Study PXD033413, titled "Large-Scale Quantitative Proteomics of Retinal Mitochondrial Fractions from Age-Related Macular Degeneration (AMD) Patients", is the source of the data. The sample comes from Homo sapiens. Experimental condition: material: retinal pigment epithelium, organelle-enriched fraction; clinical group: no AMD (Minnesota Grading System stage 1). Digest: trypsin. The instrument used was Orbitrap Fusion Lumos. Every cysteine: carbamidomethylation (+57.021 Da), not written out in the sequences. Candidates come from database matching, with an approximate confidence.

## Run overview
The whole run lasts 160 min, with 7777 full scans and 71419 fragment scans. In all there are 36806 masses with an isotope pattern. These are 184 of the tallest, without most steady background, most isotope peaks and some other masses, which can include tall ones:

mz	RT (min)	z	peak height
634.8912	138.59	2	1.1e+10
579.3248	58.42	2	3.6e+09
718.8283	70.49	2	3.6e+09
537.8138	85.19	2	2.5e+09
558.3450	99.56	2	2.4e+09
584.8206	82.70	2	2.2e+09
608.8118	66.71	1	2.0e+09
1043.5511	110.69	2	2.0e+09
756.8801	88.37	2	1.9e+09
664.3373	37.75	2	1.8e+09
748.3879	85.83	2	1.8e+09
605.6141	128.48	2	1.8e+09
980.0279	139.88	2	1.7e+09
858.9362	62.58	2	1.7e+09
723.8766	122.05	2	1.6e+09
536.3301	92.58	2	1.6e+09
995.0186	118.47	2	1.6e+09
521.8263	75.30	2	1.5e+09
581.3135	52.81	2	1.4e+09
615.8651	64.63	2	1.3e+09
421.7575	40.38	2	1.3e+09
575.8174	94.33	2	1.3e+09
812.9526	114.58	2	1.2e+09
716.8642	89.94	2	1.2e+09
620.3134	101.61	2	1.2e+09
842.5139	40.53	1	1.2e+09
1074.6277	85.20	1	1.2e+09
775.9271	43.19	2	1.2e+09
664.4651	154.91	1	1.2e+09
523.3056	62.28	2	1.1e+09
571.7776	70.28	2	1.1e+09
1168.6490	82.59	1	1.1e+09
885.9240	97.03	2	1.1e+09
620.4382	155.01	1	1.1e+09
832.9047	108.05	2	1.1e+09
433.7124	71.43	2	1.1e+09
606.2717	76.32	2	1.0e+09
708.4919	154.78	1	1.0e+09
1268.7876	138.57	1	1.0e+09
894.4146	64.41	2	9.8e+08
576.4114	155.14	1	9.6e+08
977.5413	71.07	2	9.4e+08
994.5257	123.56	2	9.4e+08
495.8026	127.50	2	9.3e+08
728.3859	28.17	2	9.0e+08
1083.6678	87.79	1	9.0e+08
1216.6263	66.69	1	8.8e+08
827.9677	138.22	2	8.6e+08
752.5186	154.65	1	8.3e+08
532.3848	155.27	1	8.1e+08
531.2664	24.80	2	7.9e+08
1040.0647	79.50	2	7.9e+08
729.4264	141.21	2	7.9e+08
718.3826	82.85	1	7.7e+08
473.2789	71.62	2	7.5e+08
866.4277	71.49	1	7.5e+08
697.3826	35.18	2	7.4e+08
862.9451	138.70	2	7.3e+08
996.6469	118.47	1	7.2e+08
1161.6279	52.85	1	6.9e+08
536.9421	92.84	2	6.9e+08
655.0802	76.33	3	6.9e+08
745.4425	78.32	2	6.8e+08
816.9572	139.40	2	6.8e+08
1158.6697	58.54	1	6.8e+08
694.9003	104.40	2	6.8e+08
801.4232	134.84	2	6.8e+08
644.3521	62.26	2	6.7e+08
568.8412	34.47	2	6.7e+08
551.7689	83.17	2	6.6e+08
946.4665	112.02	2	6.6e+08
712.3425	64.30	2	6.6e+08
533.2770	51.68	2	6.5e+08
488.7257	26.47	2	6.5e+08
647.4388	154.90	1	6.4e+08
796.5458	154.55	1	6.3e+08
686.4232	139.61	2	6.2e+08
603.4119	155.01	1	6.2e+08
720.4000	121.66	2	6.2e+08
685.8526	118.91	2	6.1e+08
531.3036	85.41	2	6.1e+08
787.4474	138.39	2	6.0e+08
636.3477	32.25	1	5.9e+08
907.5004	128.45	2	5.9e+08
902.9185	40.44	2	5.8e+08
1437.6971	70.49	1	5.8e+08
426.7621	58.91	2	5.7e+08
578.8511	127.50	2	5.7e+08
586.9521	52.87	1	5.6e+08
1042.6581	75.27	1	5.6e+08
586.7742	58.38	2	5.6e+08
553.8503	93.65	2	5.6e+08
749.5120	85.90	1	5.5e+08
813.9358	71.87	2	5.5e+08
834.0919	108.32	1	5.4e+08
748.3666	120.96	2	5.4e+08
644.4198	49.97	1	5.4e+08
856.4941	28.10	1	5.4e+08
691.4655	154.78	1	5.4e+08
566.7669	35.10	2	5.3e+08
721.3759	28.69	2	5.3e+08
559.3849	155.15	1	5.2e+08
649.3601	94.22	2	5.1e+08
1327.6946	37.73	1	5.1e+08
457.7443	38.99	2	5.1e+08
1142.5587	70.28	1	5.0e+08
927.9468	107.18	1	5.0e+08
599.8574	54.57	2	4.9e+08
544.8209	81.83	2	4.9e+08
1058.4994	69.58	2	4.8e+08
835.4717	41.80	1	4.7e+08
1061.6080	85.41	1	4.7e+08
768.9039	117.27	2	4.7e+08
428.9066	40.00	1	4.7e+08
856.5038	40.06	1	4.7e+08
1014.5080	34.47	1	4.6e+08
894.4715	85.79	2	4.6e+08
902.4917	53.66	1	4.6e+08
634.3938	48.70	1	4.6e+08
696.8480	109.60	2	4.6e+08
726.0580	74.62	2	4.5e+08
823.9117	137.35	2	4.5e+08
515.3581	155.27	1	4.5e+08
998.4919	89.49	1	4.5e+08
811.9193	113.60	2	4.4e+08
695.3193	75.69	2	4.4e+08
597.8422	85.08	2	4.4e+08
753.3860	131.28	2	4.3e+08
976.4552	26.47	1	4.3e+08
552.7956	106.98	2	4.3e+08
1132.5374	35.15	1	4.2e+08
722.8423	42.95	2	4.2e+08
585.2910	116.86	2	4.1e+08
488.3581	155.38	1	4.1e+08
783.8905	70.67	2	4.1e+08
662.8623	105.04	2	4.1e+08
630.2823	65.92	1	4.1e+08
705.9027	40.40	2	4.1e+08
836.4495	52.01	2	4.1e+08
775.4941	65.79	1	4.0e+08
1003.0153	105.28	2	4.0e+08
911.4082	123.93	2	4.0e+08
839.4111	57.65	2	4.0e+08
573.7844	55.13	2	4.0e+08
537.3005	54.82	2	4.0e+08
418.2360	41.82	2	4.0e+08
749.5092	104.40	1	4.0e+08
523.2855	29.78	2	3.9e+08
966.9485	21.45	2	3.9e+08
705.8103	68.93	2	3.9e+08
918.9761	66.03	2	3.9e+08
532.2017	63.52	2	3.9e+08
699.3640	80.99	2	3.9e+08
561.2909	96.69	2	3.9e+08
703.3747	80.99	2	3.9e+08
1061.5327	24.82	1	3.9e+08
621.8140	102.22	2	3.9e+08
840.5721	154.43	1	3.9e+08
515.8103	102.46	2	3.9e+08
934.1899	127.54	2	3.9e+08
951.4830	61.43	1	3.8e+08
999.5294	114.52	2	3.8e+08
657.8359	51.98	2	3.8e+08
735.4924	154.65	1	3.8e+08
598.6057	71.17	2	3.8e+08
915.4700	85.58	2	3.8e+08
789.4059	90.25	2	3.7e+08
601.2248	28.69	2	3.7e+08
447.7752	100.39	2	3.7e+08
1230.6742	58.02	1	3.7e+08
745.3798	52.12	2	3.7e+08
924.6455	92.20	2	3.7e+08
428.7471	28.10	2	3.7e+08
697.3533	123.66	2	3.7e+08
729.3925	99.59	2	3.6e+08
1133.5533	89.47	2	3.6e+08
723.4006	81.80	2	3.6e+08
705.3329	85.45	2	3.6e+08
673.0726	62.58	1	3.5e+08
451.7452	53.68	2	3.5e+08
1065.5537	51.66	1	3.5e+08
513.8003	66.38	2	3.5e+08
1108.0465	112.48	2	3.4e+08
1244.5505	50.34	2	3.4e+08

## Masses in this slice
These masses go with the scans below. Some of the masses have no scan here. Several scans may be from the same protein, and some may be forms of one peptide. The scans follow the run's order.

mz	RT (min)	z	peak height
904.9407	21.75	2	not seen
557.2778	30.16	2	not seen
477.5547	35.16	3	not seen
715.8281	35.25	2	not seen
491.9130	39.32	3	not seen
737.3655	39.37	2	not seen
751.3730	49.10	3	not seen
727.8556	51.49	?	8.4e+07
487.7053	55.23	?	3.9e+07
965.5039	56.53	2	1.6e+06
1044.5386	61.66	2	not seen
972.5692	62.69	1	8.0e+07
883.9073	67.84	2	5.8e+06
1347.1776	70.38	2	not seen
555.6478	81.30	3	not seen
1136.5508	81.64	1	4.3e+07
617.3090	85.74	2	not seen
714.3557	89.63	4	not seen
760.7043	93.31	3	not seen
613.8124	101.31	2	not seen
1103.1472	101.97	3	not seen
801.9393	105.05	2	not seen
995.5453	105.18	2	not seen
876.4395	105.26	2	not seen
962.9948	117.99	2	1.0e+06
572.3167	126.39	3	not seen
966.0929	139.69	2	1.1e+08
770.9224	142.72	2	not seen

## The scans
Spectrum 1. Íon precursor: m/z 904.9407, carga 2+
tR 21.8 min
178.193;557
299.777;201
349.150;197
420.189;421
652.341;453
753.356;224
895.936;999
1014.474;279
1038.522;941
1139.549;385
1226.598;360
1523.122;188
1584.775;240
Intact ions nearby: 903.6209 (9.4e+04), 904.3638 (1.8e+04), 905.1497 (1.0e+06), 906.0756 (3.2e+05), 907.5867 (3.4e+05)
Interpretation: QPASAQSTPSTTPHSSPK
Match confidence: tentative, 60%
Alternative assignments: none close
Source protein: Putative monooxygenase p33MONOX (KIAA1191, Q96A73), if the peptide is right
What each peak is:
652.341: y6
1038.522: y10
1139.549: y11
1226.598: y12
753.356: b8-H2O
895.936: precursor-H2O++

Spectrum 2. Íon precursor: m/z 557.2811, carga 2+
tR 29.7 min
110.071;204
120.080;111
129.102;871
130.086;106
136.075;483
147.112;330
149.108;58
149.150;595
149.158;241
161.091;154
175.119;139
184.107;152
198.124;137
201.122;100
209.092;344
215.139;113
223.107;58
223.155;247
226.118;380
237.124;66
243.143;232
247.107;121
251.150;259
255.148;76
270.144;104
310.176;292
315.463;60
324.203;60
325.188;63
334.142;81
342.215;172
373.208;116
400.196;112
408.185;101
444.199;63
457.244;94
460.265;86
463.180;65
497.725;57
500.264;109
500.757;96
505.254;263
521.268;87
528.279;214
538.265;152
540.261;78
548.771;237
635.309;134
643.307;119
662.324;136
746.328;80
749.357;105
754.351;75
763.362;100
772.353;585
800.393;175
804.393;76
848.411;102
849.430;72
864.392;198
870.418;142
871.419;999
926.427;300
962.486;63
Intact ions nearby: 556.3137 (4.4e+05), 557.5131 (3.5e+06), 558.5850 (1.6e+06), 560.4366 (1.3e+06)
Interpretation: NKVEDAFYK
Match confidence: confident, 99%
Alternative assignments: none close
Source protein: Mitochondrial transcription rescue factor 1 (MTRES1, Q9P0P8)
What each peak is:
147.112: y1
310.176: y2
457.244: y3
528.279: y4
643.307: y5
772.353: y6
871.419: y7
500.264: y8++
243.143: b2
342.215: b3
804.393: b7
129.102: y1-H2O
130.086: y1-NH3
754.351: y6-H2O
226.118: b2-NH3
324.203: b3-H2O
325.188: b3-NH3
548.771: precursor-NH3++
334.142: int DAF
463.180: int EDAF
120.080: F immonium
136.075: Y immonium

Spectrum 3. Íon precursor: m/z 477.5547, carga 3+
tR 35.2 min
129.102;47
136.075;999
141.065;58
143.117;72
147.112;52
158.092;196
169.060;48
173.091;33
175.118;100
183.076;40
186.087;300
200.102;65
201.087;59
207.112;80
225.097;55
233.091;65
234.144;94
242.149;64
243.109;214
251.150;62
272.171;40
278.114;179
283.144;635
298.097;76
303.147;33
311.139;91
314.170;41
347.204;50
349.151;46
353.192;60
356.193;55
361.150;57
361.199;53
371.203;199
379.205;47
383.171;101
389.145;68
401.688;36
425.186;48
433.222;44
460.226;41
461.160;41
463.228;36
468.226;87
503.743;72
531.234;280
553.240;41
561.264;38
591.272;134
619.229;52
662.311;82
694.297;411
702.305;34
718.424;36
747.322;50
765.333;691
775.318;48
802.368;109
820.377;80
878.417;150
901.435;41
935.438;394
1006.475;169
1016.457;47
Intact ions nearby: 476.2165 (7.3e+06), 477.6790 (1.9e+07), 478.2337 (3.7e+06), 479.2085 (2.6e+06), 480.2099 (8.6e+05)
Interpretation: FYNAGLAYCHSK
Match confidence: confident, 99%
Alternative assignments: none close
Source protein: Retinol dehydrogenase 11 (RDH11, Q8TC12)
What each peak is:
147.112: y1
234.144: y2
371.203: y3
531.234: y4
694.297: y5
765.333: y6
383.171: y6++
878.417: y7
935.438: y8
468.226: y8++
1006.475: y9
503.743: y9++
311.139: b2
425.186: b3
553.240: b5
129.102: y1-H2O
353.192: y3-H2O
747.322: y6-H2O
283.144: a2
158.092: int NA-CO
186.087: int NA
225.097: int HS
242.149: int AGL
243.109: int NAG
278.114: int YN
298.097: int CH
349.151: int YNA
356.193: int NAGL
461.160: int YCH
136.075: Y immonium

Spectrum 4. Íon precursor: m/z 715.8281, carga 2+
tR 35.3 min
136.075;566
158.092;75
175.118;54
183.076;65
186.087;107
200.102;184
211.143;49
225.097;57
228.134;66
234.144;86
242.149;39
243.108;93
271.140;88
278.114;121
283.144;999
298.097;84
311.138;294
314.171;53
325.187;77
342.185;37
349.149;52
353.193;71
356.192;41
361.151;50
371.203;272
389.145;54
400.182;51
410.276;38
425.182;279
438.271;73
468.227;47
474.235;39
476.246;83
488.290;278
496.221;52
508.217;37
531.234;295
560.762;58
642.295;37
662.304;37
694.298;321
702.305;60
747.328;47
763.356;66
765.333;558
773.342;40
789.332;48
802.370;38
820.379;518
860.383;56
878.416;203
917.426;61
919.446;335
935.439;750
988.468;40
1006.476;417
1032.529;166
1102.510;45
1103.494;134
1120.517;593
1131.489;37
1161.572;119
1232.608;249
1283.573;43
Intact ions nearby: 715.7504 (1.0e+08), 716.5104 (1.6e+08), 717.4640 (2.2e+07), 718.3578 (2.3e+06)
The same neutral mass as scan 3, at another charge and at about the same time. Shared peaks include scan 3's y3, y4, y5, y6, y7, y8, y8++ and y9.
Interpretation: FYNAGLAYCHSK
Match confidence: confident, 99%
Alternative assignments: none close
Source protein: Retinol dehydrogenase 11 (RDH11, Q8TC12)
What each peak is:
234.144: y2
371.203: y3
531.234: y4
694.298: y5
765.333: y6
878.416: y7
935.439: y8
468.227: y8++
1006.476: y9
1120.517: y10
560.762: y10++
1283.573: y11
642.295: y11++
311.138: b2
425.182: b3
496.221: b4
353.193: y3-H2O
747.328: y6-H2O
917.426: y8-H2O
988.468: y9-H2O
1102.510: y10-H2O
1103.494: y10-NH3
283.144: a2
158.092: int NA-CO
186.087: int NA
225.097: int HS
242.149: int AGL
243.108: int NAG
278.114: int YN
298.097: int CH
349.149: int YNA
356.192: int NAGL
136.075: Y immonium

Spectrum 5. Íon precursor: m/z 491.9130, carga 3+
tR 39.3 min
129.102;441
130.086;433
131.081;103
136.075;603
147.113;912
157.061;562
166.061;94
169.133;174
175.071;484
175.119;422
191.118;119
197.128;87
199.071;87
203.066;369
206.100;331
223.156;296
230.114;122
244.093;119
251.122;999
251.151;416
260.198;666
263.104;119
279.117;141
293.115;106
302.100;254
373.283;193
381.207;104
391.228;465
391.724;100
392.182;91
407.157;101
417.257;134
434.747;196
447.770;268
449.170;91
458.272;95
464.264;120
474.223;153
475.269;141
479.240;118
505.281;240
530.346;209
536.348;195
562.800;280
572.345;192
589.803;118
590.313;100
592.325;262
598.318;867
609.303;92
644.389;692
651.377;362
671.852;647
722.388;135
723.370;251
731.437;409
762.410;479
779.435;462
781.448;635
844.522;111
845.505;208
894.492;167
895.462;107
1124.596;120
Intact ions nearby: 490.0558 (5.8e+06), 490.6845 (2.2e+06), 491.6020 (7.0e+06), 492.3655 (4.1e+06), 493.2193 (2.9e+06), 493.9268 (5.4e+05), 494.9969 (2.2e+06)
Interpretation: MFADDLHNLNKR
Match confidence: confident, 99%
Alternative assignments: none close
Source protein: Large ribosomal subunit protein mL51 (MRPL51, Q4U2R6)
What each peak is:
175.119: y1
417.257: y3
530.346: y4
644.389: y5
781.448: y6
391.228: y6++
447.770: y7++
505.281: y8++
1124.596: y9
562.800: y9++
598.318: y10++
671.852: y11++
279.117: b2
589.803: y10-NH3++
251.122: a2
302.100: int ADD
449.170: int FADD
479.240: int HNLN
Another precursor seems to contribute: SDQDYILK, charge 2, m/z 491.25; its peaks: y1 147.113, b2 203.066, y2 260.198, y3 373.283, y4 536.348, y5 651.377, y6 779.435

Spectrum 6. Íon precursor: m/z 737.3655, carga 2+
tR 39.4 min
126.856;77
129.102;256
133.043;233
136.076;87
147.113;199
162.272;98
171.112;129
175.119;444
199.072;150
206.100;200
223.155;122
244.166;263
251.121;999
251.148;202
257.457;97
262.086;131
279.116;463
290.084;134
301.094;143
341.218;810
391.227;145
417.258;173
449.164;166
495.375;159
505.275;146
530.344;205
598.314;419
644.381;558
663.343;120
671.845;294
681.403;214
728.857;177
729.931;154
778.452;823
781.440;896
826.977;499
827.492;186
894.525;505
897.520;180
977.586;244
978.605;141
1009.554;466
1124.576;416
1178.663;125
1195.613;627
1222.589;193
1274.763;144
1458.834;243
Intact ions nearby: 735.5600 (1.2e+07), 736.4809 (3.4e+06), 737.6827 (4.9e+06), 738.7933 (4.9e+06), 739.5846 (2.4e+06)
Same neutral mass as scan 5, at another charge and at about the same time. Recurring here: that scan's y4, y5, y6, y6++, y8++, y9, y10++ and y11++.
Interpretation: MFADDLHNLNKR
Match confidence: confident, 99%
Alternative assignments: none close
Source protein: Large ribosomal subunit protein mL51 (MRPL51, Q4U2R6)
What each peak is:
175.119: y1
417.258: y3
530.344: y4
644.381: y5
781.440: y6
391.227: y6++
894.525: y7
1009.554: y8
505.275: y8++
1124.576: y9
1195.613: y10
598.314: y10++
671.845: y11++
279.116: b2
251.121: a2
728.857: precursor-NH3++
223.155: int LH-CO
251.148: int LH
449.164: int FADD
Another precursor seems to contribute: ESVAATPPPSPSLPAKPKPPSR, charge 3, m/z 737.74; its peaks: y6 681.403, y9 977.586, y12 1274.763, y14 1458.834

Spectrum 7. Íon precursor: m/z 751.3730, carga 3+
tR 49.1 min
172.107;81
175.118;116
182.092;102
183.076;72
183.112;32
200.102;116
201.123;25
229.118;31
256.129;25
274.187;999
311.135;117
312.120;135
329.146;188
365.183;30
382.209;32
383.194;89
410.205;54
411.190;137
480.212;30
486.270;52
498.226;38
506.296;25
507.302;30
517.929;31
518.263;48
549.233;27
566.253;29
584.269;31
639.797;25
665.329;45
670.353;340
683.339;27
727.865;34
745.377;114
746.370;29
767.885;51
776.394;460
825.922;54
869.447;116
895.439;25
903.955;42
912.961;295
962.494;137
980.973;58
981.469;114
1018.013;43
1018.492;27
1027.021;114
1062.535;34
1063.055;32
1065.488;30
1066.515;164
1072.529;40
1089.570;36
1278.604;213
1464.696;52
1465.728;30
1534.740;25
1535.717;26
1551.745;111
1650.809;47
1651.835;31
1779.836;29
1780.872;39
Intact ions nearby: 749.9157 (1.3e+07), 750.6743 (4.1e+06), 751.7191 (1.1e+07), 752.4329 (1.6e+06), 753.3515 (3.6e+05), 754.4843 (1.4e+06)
Interpretation: QAEVSSVPDHLTSCVRPDVR
Match confidence: confident, 99%
Alternative assignments: none close
Source protein: Autotaxin (ENPP2, Q13822)
What each peak is:
175.118: y1
274.187: y2
486.270: y4
670.353: y11++
727.865: y12++
1551.745: y13
776.394: y13++
1650.809: y14
825.922: y14++
869.447: y15++
912.961: y16++
962.494: y17++
1027.021: y18++
1062.535: y19++
200.102: b2
329.146: b3
1072.529: y9-NH3
1534.740: y13-NH3
767.885: y13-NH3++
903.955: y16-H2O++
1018.013: y18-H2O++
1018.492: y18-NH3++
182.092: b2-H2O
183.076: b2-NH3
311.135: b3-H2O
312.120: b3-NH3
410.205: b4-H2O
411.190: b4-NH3
498.226: b5-NH3
584.269: b6-H2O
683.339: b7-H2O
980.973: b18-H2O++
981.469: b18-NH3++
172.107: a2
745.377: precursor-H2O+++
201.123: int EV-CO
229.118: int EV

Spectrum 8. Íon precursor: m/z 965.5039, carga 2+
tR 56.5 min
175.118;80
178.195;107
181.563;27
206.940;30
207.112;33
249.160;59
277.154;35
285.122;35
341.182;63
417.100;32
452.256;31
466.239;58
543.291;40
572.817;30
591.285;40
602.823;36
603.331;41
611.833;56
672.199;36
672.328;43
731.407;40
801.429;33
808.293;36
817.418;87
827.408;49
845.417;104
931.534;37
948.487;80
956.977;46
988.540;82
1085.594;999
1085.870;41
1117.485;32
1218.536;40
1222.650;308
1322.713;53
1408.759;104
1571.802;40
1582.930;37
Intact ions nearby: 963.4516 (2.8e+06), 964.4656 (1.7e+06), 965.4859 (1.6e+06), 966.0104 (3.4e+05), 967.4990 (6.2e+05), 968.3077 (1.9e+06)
Interpretation: GVTTYSVHPGTVQSELVR
Match confidence: fairly confident, 90%
Alternative assignments: none close
Source protein: Retinol dehydrogenase 11 (RDH11, Q8TC12)
What each peak is:
175.118: y1
731.407: y6
931.534: y8
988.540: y9
1085.594: y10
543.291: y10++
1222.650: y11
611.833: y11++
1408.759: y13
1571.802: y14
845.417: b8
602.823: y11-H2O++
341.182: b4-H2O
591.285: b6-H2O
827.408: b8-H2O
817.418: a8
956.977: precursor-NH3++

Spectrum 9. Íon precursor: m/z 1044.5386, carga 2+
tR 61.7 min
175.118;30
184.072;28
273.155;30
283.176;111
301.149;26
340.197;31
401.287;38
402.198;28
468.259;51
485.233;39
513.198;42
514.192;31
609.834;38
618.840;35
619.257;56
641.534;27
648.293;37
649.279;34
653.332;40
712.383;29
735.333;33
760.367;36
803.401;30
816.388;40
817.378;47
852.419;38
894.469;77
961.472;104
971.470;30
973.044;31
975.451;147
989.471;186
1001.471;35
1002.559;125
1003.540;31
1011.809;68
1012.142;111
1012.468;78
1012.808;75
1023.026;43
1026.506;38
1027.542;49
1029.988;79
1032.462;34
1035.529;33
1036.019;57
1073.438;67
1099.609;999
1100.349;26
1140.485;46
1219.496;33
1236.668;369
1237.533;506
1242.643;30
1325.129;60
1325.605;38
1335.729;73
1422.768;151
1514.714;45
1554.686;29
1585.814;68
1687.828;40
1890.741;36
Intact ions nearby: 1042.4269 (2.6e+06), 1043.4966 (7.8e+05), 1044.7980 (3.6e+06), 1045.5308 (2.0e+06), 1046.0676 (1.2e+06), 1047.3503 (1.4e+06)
Interpretation: GSGVTTYSVHPGTVQSE[+14.0157]LVR
Match confidence: doubtful, 20%
Alternative assignments: GSGVTTYSVHPGTVQSELVR[+14.0157] [doubtful, 10%]
Source protein: Retinol dehydrogenase 11 (RDH11, Q8TC12), if the peptide is right
What each peak is, assuming the first:
175.118: y1
1002.559: y9
1099.609: y10
1236.668: y11
618.840: y11++
1335.729: y12
1422.768: y13
1585.814: y14
894.469: y16++
301.149: b4
402.198: b5
852.419: b9
989.471: b10
609.834: y11-H2O++
184.072: b3-H2O
485.233: b6-H2O
648.293: b7-H2O
735.333: b8-H2O
971.470: b10-H2O
273.155: a4
961.472: a10
1035.529: precursor-H2O++
1036.019: precursor-NH3++

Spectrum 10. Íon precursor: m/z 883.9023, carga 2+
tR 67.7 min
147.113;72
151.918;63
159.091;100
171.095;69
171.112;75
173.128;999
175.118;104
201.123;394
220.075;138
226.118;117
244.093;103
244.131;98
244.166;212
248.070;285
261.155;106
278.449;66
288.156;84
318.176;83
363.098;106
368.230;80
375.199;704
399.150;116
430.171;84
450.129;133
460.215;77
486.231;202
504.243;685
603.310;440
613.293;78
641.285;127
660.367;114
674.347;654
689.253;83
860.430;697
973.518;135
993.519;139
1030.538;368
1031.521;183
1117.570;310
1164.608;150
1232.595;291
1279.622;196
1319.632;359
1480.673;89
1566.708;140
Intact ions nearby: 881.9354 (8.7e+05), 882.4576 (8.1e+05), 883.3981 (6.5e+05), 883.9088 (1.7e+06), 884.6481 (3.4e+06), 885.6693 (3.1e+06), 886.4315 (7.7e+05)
Interpretation: SLSCSDSGLWAVEGGNK
Match confidence: confident, 99%
Alternative assignments: none close
Source protein: Prenylcysteine oxidase 1 (PCYOX1, Q9UHG3)
What each peak is:
147.113: y1
261.155: y2
318.176: y3
375.199: y4
504.243: y5
603.310: y6
674.347: y7
860.430: y8
973.518: y9
1030.538: y10
1117.570: y11
1232.595: y12
1319.632: y13
1566.708: y15
201.123: b2
288.156: b3
244.131: y2-NH3
486.231: y5-H2O
430.171: b4-H2O
173.128: a2
171.112: int GL
220.075: int SC-CO
244.093: int EGG
248.070: int SC
363.098: int CSD
450.129: int SCSD
159.091: W immonium

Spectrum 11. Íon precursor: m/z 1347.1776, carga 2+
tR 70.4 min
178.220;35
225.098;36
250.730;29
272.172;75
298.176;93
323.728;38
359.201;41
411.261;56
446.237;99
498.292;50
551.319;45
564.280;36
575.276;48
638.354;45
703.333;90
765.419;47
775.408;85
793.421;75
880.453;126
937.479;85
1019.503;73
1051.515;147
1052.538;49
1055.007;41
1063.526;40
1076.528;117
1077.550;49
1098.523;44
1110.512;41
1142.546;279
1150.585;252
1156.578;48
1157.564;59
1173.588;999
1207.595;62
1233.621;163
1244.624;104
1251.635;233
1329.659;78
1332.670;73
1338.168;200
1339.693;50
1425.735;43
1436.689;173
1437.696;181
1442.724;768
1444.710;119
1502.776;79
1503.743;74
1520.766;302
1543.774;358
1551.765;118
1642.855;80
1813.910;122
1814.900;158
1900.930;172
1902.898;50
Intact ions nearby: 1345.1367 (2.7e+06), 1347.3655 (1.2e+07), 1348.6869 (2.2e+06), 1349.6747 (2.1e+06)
Interpretation: SPLLSASHSGNVTPTAPPYLQESSPR
Match confidence: confident, 99%
Alternative assignments: none close
Source protein: Type 2 phosphatidylinositol 4,5-bisphosphate 4-phosphatase (PIP4P2, Q8N4L2)
What each peak is:
272.172: y2
359.201: y3
446.237: y4
575.276: y5
703.333: y6
1076.528: y9
1173.588: y10
1244.624: y11
1442.724: y13
1543.774: y14
1642.855: y15
1813.910: y17
1900.930: y18
1019.503: y19++
1098.523: y21++
298.176: b3
411.261: b4
498.292: b5
793.421: b8
880.453: b9
937.479: b10
1051.515: b11
1150.585: b12
1251.635: b13
1520.766: b16
1156.578: y10-NH3
551.319: b6-H2O
638.354: b7-H2O
775.408: b8-H2O
1233.621: b13-H2O
1502.776: b16-H2O
1503.743: b16-NH3
1338.168: precursor-H2O++
225.098: int SH
1814.900: y17 13C

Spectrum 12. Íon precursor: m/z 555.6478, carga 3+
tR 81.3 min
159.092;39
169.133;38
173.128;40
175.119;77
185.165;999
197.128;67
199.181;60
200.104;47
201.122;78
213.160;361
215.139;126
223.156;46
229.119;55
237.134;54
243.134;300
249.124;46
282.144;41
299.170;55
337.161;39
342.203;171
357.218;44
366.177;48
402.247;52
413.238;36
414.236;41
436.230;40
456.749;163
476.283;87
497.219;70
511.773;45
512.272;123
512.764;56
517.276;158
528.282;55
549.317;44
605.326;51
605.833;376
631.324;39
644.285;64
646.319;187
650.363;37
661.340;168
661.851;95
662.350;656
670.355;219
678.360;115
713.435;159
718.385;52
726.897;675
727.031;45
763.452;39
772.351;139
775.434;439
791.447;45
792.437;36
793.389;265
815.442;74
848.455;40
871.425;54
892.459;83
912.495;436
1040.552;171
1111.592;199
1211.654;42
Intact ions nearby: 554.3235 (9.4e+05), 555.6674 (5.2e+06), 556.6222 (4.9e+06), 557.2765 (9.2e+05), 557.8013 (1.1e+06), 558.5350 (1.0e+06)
Interpretation: LVLEVAQHLGE[+14.0157]STVR
Match confidence: tentative, 40%
Alternative assignments: LVLEVAQHLGESTVR[+14.0157] [doubtful, 35%]
Source protein: ATP synthase F(1) complex subunit beta, mitochondrial (ATP5F1B, P06576), if the peptide is right
What each peak is, assuming the first:
175.119: y1
605.326: y5
662.350: y6
775.434: y7
912.495: y8
456.749: y8++
1040.552: y9
1111.592: y10
605.833: y11++
670.355: y12++
726.897: y13++
213.160: b2
511.773: y9-H2O++
512.272: y9-NH3++
718.385: y13-NH3++
185.165: a2
173.128: int TV-CO
200.104: int AQ
201.122: int TV
215.139: int LE-CO
229.119: int EV
243.134: int LE
299.170: int VAQ
337.161: int AQH
342.203: int VLE
413.238: int LEVA
436.230: int VAQH

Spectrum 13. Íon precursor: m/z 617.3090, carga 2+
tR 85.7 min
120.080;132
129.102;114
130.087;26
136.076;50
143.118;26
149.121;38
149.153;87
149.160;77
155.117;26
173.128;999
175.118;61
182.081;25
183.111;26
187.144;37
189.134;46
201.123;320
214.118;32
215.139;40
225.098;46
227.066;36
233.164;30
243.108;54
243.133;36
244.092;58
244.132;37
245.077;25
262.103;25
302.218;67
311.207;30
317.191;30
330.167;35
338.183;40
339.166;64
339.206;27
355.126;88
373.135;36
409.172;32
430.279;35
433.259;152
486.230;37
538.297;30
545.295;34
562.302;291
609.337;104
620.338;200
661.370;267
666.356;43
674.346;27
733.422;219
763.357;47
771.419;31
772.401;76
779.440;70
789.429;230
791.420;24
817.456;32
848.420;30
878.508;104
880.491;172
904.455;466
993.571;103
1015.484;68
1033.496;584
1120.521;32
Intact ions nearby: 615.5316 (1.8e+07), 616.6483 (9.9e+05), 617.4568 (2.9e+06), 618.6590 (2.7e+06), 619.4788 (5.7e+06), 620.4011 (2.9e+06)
Interpretation: SLEDQVEMLR[+14.0157]
Match confidence: fairly confident, 90%
Alternative assignments: none close
Source protein: Glucosidase 2 subunit beta (PRKCSH, P14314)
What each peak is:
189.134: y1
302.218: y2
433.259: y3
562.302: y4
661.370: y5
789.429: y6
904.455: y7
1033.496: y8
201.123: b2
330.167: b3
771.419: y6-H2O
772.401: y6-NH3
1015.484: y8-H2O
183.111: b2-H2O
173.128: a2
215.139: int LE-CO
227.066: int ED-H2O
243.133: int LE
244.092: int DQ
245.077: int ED
355.126: int EDQ-H2O
373.135: int EDQ

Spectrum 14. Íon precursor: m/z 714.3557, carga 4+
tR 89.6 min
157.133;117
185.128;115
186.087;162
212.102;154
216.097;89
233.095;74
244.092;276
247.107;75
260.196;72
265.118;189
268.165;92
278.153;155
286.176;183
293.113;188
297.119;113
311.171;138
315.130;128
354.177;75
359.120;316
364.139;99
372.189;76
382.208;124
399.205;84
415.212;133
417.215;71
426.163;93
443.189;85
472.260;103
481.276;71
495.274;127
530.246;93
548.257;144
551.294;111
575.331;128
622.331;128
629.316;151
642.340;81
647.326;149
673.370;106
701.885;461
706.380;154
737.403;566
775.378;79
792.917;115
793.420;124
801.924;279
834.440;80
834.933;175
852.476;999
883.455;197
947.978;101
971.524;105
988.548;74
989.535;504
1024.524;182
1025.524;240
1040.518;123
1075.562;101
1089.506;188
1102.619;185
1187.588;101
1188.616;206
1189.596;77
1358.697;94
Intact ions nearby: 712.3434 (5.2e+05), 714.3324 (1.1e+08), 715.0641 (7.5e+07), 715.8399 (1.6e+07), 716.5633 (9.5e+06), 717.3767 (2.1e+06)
Interpretation: LATMMVQGQEYEAGGSVIHPLNLHMK
Match confidence: confident, 99%
Alternative assignments: none close
Source protein: Prenylcysteine oxidase 1 (PCYOX1, Q9UHG3)
What each peak is:
278.153: y2
415.212: y3
642.340: y5
852.476: y7
989.535: y8
495.274: y8++
1102.619: y9
673.370: y12++
701.885: y13++
737.403: y14++
801.924: y15++
883.455: y16++
947.978: y17++
1040.518: y19++
185.128: b2
286.176: b3
417.215: b4
548.257: b5
647.326: b6
775.378: b7
1089.506: b10
792.917: y15-H2O++
268.165: b3-H2O
399.205: b4-H2O
530.246: b5-H2O
629.316: b6-H2O
157.133: a2
186.087: int QG
233.095: int TM
265.118: int EY-CO
293.113: int EY
297.119: int GQE-H2O
315.130: int GQE
364.139: int TMM
443.189: int QGQE
575.331: int PLNLH
793.420: y15-H2O++ 13C

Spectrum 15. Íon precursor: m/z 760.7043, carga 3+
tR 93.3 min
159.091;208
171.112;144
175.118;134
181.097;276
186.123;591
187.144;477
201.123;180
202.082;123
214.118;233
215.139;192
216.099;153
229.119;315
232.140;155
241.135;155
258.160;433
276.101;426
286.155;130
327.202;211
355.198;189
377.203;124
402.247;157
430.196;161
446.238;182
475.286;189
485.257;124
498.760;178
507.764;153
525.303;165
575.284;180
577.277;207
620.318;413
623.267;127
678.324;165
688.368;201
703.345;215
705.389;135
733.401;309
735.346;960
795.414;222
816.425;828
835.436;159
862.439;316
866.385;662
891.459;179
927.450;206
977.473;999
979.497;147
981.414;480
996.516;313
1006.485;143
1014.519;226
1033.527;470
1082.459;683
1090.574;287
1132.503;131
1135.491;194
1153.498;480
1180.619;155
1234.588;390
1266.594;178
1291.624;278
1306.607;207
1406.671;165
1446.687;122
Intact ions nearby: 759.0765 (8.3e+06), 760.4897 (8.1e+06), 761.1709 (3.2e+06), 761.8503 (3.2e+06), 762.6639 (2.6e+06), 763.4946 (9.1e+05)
Interpretation: IPSAVGYQPTLATDMGTMQE[+14.0157]R
Match confidence: fairly confident, 85%
Alternative assignments: none close
Source protein: ATP synthase F(1) complex subunit beta, mitochondrial (ATP5F1B, P06576)
What each peak is:
175.118: y1
446.238: y3
577.277: y4
678.324: y5
735.346: y6
866.385: y7
981.414: y8
1082.459: y9
1153.498: y10
525.303: b6
688.368: b7
816.425: b8
1014.519: b10
1135.491: y10-H2O
996.516: b10-H2O
355.198: int PSAV
575.284: int PSAVGY

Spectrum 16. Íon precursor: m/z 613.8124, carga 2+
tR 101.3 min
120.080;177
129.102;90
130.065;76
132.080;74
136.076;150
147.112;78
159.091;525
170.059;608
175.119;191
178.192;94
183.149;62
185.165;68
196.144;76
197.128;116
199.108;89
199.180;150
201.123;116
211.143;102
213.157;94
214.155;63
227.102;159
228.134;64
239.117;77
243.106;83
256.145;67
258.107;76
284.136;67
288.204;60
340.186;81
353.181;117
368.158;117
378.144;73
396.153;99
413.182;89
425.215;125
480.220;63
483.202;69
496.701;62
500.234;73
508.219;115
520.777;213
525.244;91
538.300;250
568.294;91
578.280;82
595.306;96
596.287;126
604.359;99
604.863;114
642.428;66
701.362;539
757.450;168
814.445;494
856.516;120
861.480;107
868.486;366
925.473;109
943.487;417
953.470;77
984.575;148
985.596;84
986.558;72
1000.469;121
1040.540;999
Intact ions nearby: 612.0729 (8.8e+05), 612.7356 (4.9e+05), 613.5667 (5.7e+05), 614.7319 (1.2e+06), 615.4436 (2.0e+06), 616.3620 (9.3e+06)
Interpretation: WPELYLYSR
Match confidence: confident, 99%
Alternative assignments: none close
Source protein: Transmembrane protein 53 (TMEM53, Q6P2H8)
What each peak is:
175.119: y1
425.215: y3
538.300: y4
701.362: y5
814.445: y6
943.487: y7
1040.540: y8
520.777: y8++
284.136: b2
413.182: b3
925.473: y7-H2O
256.145: a2
199.108: int PE-CO
227.102: int PE
340.186: int PEL
136.076: Y immonium
159.091: W immonium

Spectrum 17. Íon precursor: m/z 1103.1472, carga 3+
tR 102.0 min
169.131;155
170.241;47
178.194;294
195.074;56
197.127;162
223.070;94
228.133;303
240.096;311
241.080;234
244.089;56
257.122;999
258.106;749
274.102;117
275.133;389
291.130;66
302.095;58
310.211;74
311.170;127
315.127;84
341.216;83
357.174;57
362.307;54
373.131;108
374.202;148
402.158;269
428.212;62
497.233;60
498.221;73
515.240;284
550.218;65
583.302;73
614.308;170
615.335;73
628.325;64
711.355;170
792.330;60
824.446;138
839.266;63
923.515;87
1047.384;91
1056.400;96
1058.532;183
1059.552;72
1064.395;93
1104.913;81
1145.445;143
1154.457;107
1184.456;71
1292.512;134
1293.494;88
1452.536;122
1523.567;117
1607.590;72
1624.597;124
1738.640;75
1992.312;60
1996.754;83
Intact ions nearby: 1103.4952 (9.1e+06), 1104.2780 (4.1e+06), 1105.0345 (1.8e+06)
Interpretation: GNSYQMMDHLDCATNEENPVISGEQIVQQ
Match confidence: fairly confident, 90%
Alternative assignments: none close
Source protein: Signal peptide peptidase-like 2A (SPPL2A, Q8TCT8)
What each peak is:
275.133: y2
374.202: y3
615.335: y5
550.218: b5
1064.395: b9
1292.512: b11
1452.536: b12
1523.567: b13
1624.597: b14
1738.640: b15
1996.754: b17
257.122: y2-H2O
258.106: y2-NH3
357.174: y3-NH3
1047.384: b9-NH3
1607.590: b14-NH3
1145.445: b20-NH3++
274.102: int SGE
310.211: int PVI
311.170: int NPV
315.127: int GEQ
341.216: int QIV
373.131: int NEE
402.158: int SGEQ
428.212: int GEQI
583.302: int PVISGE

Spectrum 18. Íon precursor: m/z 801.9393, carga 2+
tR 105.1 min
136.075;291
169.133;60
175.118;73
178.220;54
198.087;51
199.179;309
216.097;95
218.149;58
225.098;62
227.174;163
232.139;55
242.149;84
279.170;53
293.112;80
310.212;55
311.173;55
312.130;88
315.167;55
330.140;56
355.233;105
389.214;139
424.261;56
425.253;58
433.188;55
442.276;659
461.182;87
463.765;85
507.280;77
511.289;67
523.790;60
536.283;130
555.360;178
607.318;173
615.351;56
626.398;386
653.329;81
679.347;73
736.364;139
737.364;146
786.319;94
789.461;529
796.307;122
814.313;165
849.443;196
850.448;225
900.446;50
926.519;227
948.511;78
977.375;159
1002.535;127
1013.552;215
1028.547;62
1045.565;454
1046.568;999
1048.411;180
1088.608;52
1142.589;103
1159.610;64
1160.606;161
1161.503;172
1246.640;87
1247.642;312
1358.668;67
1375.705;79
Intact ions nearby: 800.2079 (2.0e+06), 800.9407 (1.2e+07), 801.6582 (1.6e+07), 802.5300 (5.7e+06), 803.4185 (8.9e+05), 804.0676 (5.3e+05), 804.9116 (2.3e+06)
Interpretation: ILEATPLLESFGNAK
Match confidence: fairly confident, 90%
Alternative assignments: none close
Source protein: Unconventional myosin-XV (MYO15A, Q9UKN7)
What each peak is:
218.149: y2
389.214: y4
536.283: y5
1247.642: y12
227.174: b2
315.167: y3-NH3
1159.610: y11-NH3
1358.668: y13-H2O
199.179: a2

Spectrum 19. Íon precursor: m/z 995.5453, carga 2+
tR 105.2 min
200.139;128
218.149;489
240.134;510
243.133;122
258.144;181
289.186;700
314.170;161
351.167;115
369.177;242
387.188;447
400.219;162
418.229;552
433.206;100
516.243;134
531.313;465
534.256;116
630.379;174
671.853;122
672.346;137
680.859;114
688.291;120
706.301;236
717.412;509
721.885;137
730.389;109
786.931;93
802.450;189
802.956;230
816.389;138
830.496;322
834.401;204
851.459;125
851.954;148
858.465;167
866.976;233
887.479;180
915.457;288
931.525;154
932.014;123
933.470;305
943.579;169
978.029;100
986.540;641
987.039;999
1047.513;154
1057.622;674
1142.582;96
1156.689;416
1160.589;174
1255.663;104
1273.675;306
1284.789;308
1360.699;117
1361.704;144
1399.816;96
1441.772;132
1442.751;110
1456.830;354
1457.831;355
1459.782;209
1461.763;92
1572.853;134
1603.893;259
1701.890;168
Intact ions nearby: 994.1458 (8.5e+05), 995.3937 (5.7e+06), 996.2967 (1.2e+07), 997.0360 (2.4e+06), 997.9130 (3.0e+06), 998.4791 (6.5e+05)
Interpretation: EKEFGDKVNLLSVLEAAK
Match confidence: confident, 99%
Alternative assignments: none close
Source protein: Peroxiredoxin-like 2A (PRXL2A, Q9BRX8)
What each peak is:
218.149: y2
289.186: y3
418.229: y4
531.313: y5
630.379: y6
717.412: y7
830.496: y8
943.579: y9
1057.622: y10
1156.689: y11
1284.789: y12
1399.816: y13
1456.830: y14
1603.893: y15
802.450: y15++
866.976: y16++
258.144: b2
387.188: b3
534.256: b4
706.301: b6
834.401: b7
933.470: b8
1047.513: b9
1160.589: b10
1273.675: b11
1360.699: b12
680.859: b12++
1459.782: b13
730.389: b13++
1572.853: b14
786.931: b14++
1701.890: b15
851.459: b15++
200.139: y2-H2O
400.219: y4-H2O
858.465: y16-NH3++
240.134: b2-H2O
369.177: b3-H2O
516.243: b4-H2O
688.291: b6-H2O
816.389: b7-H2O
915.457: b8-H2O
1142.582: b10-H2O
1255.663: b11-H2O
671.853: b12-H2O++
672.346: b12-NH3++
1441.772: b13-H2O
1442.751: b13-NH3
721.885: b13-NH3++
986.540: precursor-H2O++
987.039: precursor-NH3++
243.133: int LE
314.170: int LEA
802.956: y15++ 13C
851.954: b15++ 13C
1361.704: b12 13C
1457.831: y14 13C

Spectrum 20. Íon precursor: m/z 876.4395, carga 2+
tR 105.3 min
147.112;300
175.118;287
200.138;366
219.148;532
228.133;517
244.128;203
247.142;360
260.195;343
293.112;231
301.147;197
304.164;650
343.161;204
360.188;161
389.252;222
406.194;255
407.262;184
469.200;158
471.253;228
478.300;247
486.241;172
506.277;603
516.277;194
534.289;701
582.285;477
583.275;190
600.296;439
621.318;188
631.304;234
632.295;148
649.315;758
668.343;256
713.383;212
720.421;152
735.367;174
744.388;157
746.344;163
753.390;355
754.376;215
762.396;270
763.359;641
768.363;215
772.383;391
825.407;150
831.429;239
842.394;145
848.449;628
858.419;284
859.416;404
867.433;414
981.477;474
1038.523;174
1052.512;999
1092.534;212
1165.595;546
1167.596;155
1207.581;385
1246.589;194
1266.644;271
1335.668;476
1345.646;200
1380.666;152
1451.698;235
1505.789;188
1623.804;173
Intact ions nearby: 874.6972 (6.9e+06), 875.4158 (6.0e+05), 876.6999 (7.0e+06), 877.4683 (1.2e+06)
Interpretation: KGDANTIANVFDTVMR
Match confidence: confident, 99%
Alternative assignments: none close
Source protein: Membrane-associated phosphatidylinositol transfer protein 2 (PITPNM2, Q9BZ72)
What each peak is:
175.118: y1
506.277: y4
768.363: y6
867.433: y7
981.477: y8
1052.512: y9
1165.595: y10
1266.644: y11
301.147: b3
1246.589: b12
469.200: b5-NH3
753.390: b8-H2O
754.376: b8-NH3

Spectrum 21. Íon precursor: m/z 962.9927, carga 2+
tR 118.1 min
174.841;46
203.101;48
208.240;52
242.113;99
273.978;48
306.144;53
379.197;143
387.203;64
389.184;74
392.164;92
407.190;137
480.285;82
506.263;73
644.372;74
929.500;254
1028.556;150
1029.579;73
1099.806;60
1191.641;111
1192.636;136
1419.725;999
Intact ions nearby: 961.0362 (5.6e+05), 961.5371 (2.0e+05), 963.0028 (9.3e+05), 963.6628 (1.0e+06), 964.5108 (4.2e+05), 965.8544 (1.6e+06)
Interpretation: TTGFVPMYVGEVSPTALR
Match confidence: fairly confident, 90%
Alternative assignments: none close
Source protein: Solute carrier family 2, facilitated glucose transporter member 1 (SLC2A1, P11166)
What each peak is:
644.372: y6
929.500: y9
1028.556: y10
1191.641: y11
1419.725: y13
203.101: b2
407.190: b4
506.263: b5
242.113: b3-H2O
389.184: b4-H2O
379.197: a4
306.144: int TGF
392.164: int PMY
1192.636: y11 13C

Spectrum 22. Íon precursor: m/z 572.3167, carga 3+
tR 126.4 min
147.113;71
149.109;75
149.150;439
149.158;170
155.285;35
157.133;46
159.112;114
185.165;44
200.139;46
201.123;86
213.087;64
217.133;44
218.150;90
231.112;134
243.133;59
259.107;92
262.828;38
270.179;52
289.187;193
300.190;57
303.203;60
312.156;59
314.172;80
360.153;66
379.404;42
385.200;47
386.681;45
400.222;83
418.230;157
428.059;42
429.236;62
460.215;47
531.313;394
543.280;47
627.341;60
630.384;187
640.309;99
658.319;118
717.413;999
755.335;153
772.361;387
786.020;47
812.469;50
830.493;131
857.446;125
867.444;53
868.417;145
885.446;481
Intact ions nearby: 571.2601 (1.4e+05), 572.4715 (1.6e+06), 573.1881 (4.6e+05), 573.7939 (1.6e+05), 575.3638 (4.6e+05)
Compared with scan 19, this peptide measures about 275.15 Da lighter. Recurring here: scan 19's y2, y3, y4, y5, y6, y7 and y8. Shifted by that mass, divided by the ion's charge: that scan's b4 to 259.107 (b2 here), b8 to 658.319 (b6 here), b9 to 772.361 (b7 here), b10 to 885.446 (b8 here), b12++ to 543.280 (b10++ here).
Interpretation: [-18.0106]-EFGDKVNLLSVLEAAK
Match confidence: leaning, 65%
Alternative assignments: none close
Source protein: Peroxiredoxin-like 2A (PRXL2A, Q9BRX8), if the peptide is right
What each peak is:
147.113: y1
218.150: y2
289.187: y3
418.230: y4
531.313: y5
630.384: y6
717.413: y7
830.493: y8
259.107: b2
658.319: b6
772.361: b7
386.681: b7++
885.446: b8
543.280: b10++
200.139: y2-H2O
201.123: y2-NH3
400.222: y4-H2O
640.309: b6-H2O
755.335: b7-NH3
867.444: b8-H2O
868.417: b8-NH3
231.112: a2
857.446: a8
243.133: int LE
300.190: int LSV
314.172: int LEA
429.236: int SVLE

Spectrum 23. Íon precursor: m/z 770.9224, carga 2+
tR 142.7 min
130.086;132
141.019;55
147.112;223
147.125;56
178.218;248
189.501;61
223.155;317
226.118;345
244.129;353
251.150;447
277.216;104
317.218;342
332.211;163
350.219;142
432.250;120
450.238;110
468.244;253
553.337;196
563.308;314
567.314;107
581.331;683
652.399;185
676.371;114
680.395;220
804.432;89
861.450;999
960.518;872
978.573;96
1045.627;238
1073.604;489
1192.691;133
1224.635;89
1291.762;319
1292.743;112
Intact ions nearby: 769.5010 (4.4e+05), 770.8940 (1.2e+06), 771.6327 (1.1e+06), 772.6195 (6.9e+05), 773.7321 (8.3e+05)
Interpretation: [-18.0106]-EIDKIVGQLMDGLK
Match confidence: leaning, 70%
Alternative assignments: none close
Source protein: Autotaxin (ENPP2, Q13822), if the peptide is right
What each peak is:
147.112: y1
317.218: y3
432.250: y4
676.371: y6
804.432: y7
861.450: y8
960.518: y9
1073.604: y10
468.244: b4
581.331: b5
680.395: b6
978.573: b9
1224.635: b11
130.086: y1-NH3
450.238: b4-H2O
553.337: a5
652.399: a6
244.129: int DK

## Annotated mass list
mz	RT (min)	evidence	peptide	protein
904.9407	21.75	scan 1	QPASAQSTPSTTPHSSPK (uncertain)	KIAA1191, if the peptide is right
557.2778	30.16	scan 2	NKVEDAFYK	MTRES1
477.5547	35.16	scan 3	FYNAGLAYCHSK	RDH11
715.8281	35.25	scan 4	FYNAGLAYCHSK	RDH11
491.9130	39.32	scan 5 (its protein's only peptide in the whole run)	MFADDLHNLNKR	MRPL51 (rests on one peptide)
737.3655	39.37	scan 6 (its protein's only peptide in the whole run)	MFADDLHNLNKR	MRPL51 (rests on one peptide)
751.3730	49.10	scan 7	QAEVSSVPDHLTSCVRPDVR	ENPP2
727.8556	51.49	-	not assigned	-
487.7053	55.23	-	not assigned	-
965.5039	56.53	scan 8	GVTTYSVHPGTVQSELVR	RDH11
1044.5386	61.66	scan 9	GSGVTTYSVHPGTVQSE[+14.0157]LVR (only a guess)	RDH11, if the peptide is right
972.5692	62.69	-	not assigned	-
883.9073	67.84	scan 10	SLSCSDSGLWAVEGGNK	PCYOX1
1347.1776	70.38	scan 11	SPLLSASHSGNVTPTAPPYLQESSPR	PIP4P2
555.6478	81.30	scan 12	LVLEVAQHLGE[+14.0157]STVR (only a guess)	ATP5F1B, if the peptide is right
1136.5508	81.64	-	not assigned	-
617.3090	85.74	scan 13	SLEDQVEMLR[+14.0157]	PRKCSH
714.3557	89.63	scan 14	LATMMVQGQEYEAGGSVIHPLNLHMK	PCYOX1
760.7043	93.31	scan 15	IPSAVGYQPTLATDMGTMQE[+14.0157]R	ATP5F1B
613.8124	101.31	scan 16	WPELYLYSR	TMEM53
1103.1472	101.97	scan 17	GNSYQMMDHLDCATNEENPVISGEQIVQQ	SPPL2A
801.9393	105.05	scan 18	ILEATPLLESFGNAK	MYO15A
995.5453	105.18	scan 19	EKEFGDKVNLLSVLEAAK	PRXL2A
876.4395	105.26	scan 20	KGDANTIANVFDTVMR	PITPNM2
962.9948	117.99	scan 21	TTGFVPMYVGEVSPTALR	SLC2A1
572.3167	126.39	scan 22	[-18.0106]-EFGDKVNLLSVLEAAK (uncertain)	PRXL2A, if the peptide is right
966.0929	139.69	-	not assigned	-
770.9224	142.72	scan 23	[-18.0106]-EIDKIVGQLMDGLK (uncertain)	ENPP2, if the peptide is right

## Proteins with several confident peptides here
- Scans 3, 4 and 8: 2 peptides of Retinol dehydrogenase 11 (RDH11, Q8TC12). These scans cover residues 195-206 and 224-241 of its 318 residues. Scan 9 may belong here too.
- Scans 10 and 14: 2 peptides of Prenylcysteine oxidase 1 (PCYOX1, Q9UHG3). These scans cover residues 75-100 and 239-255 of its 505 residues.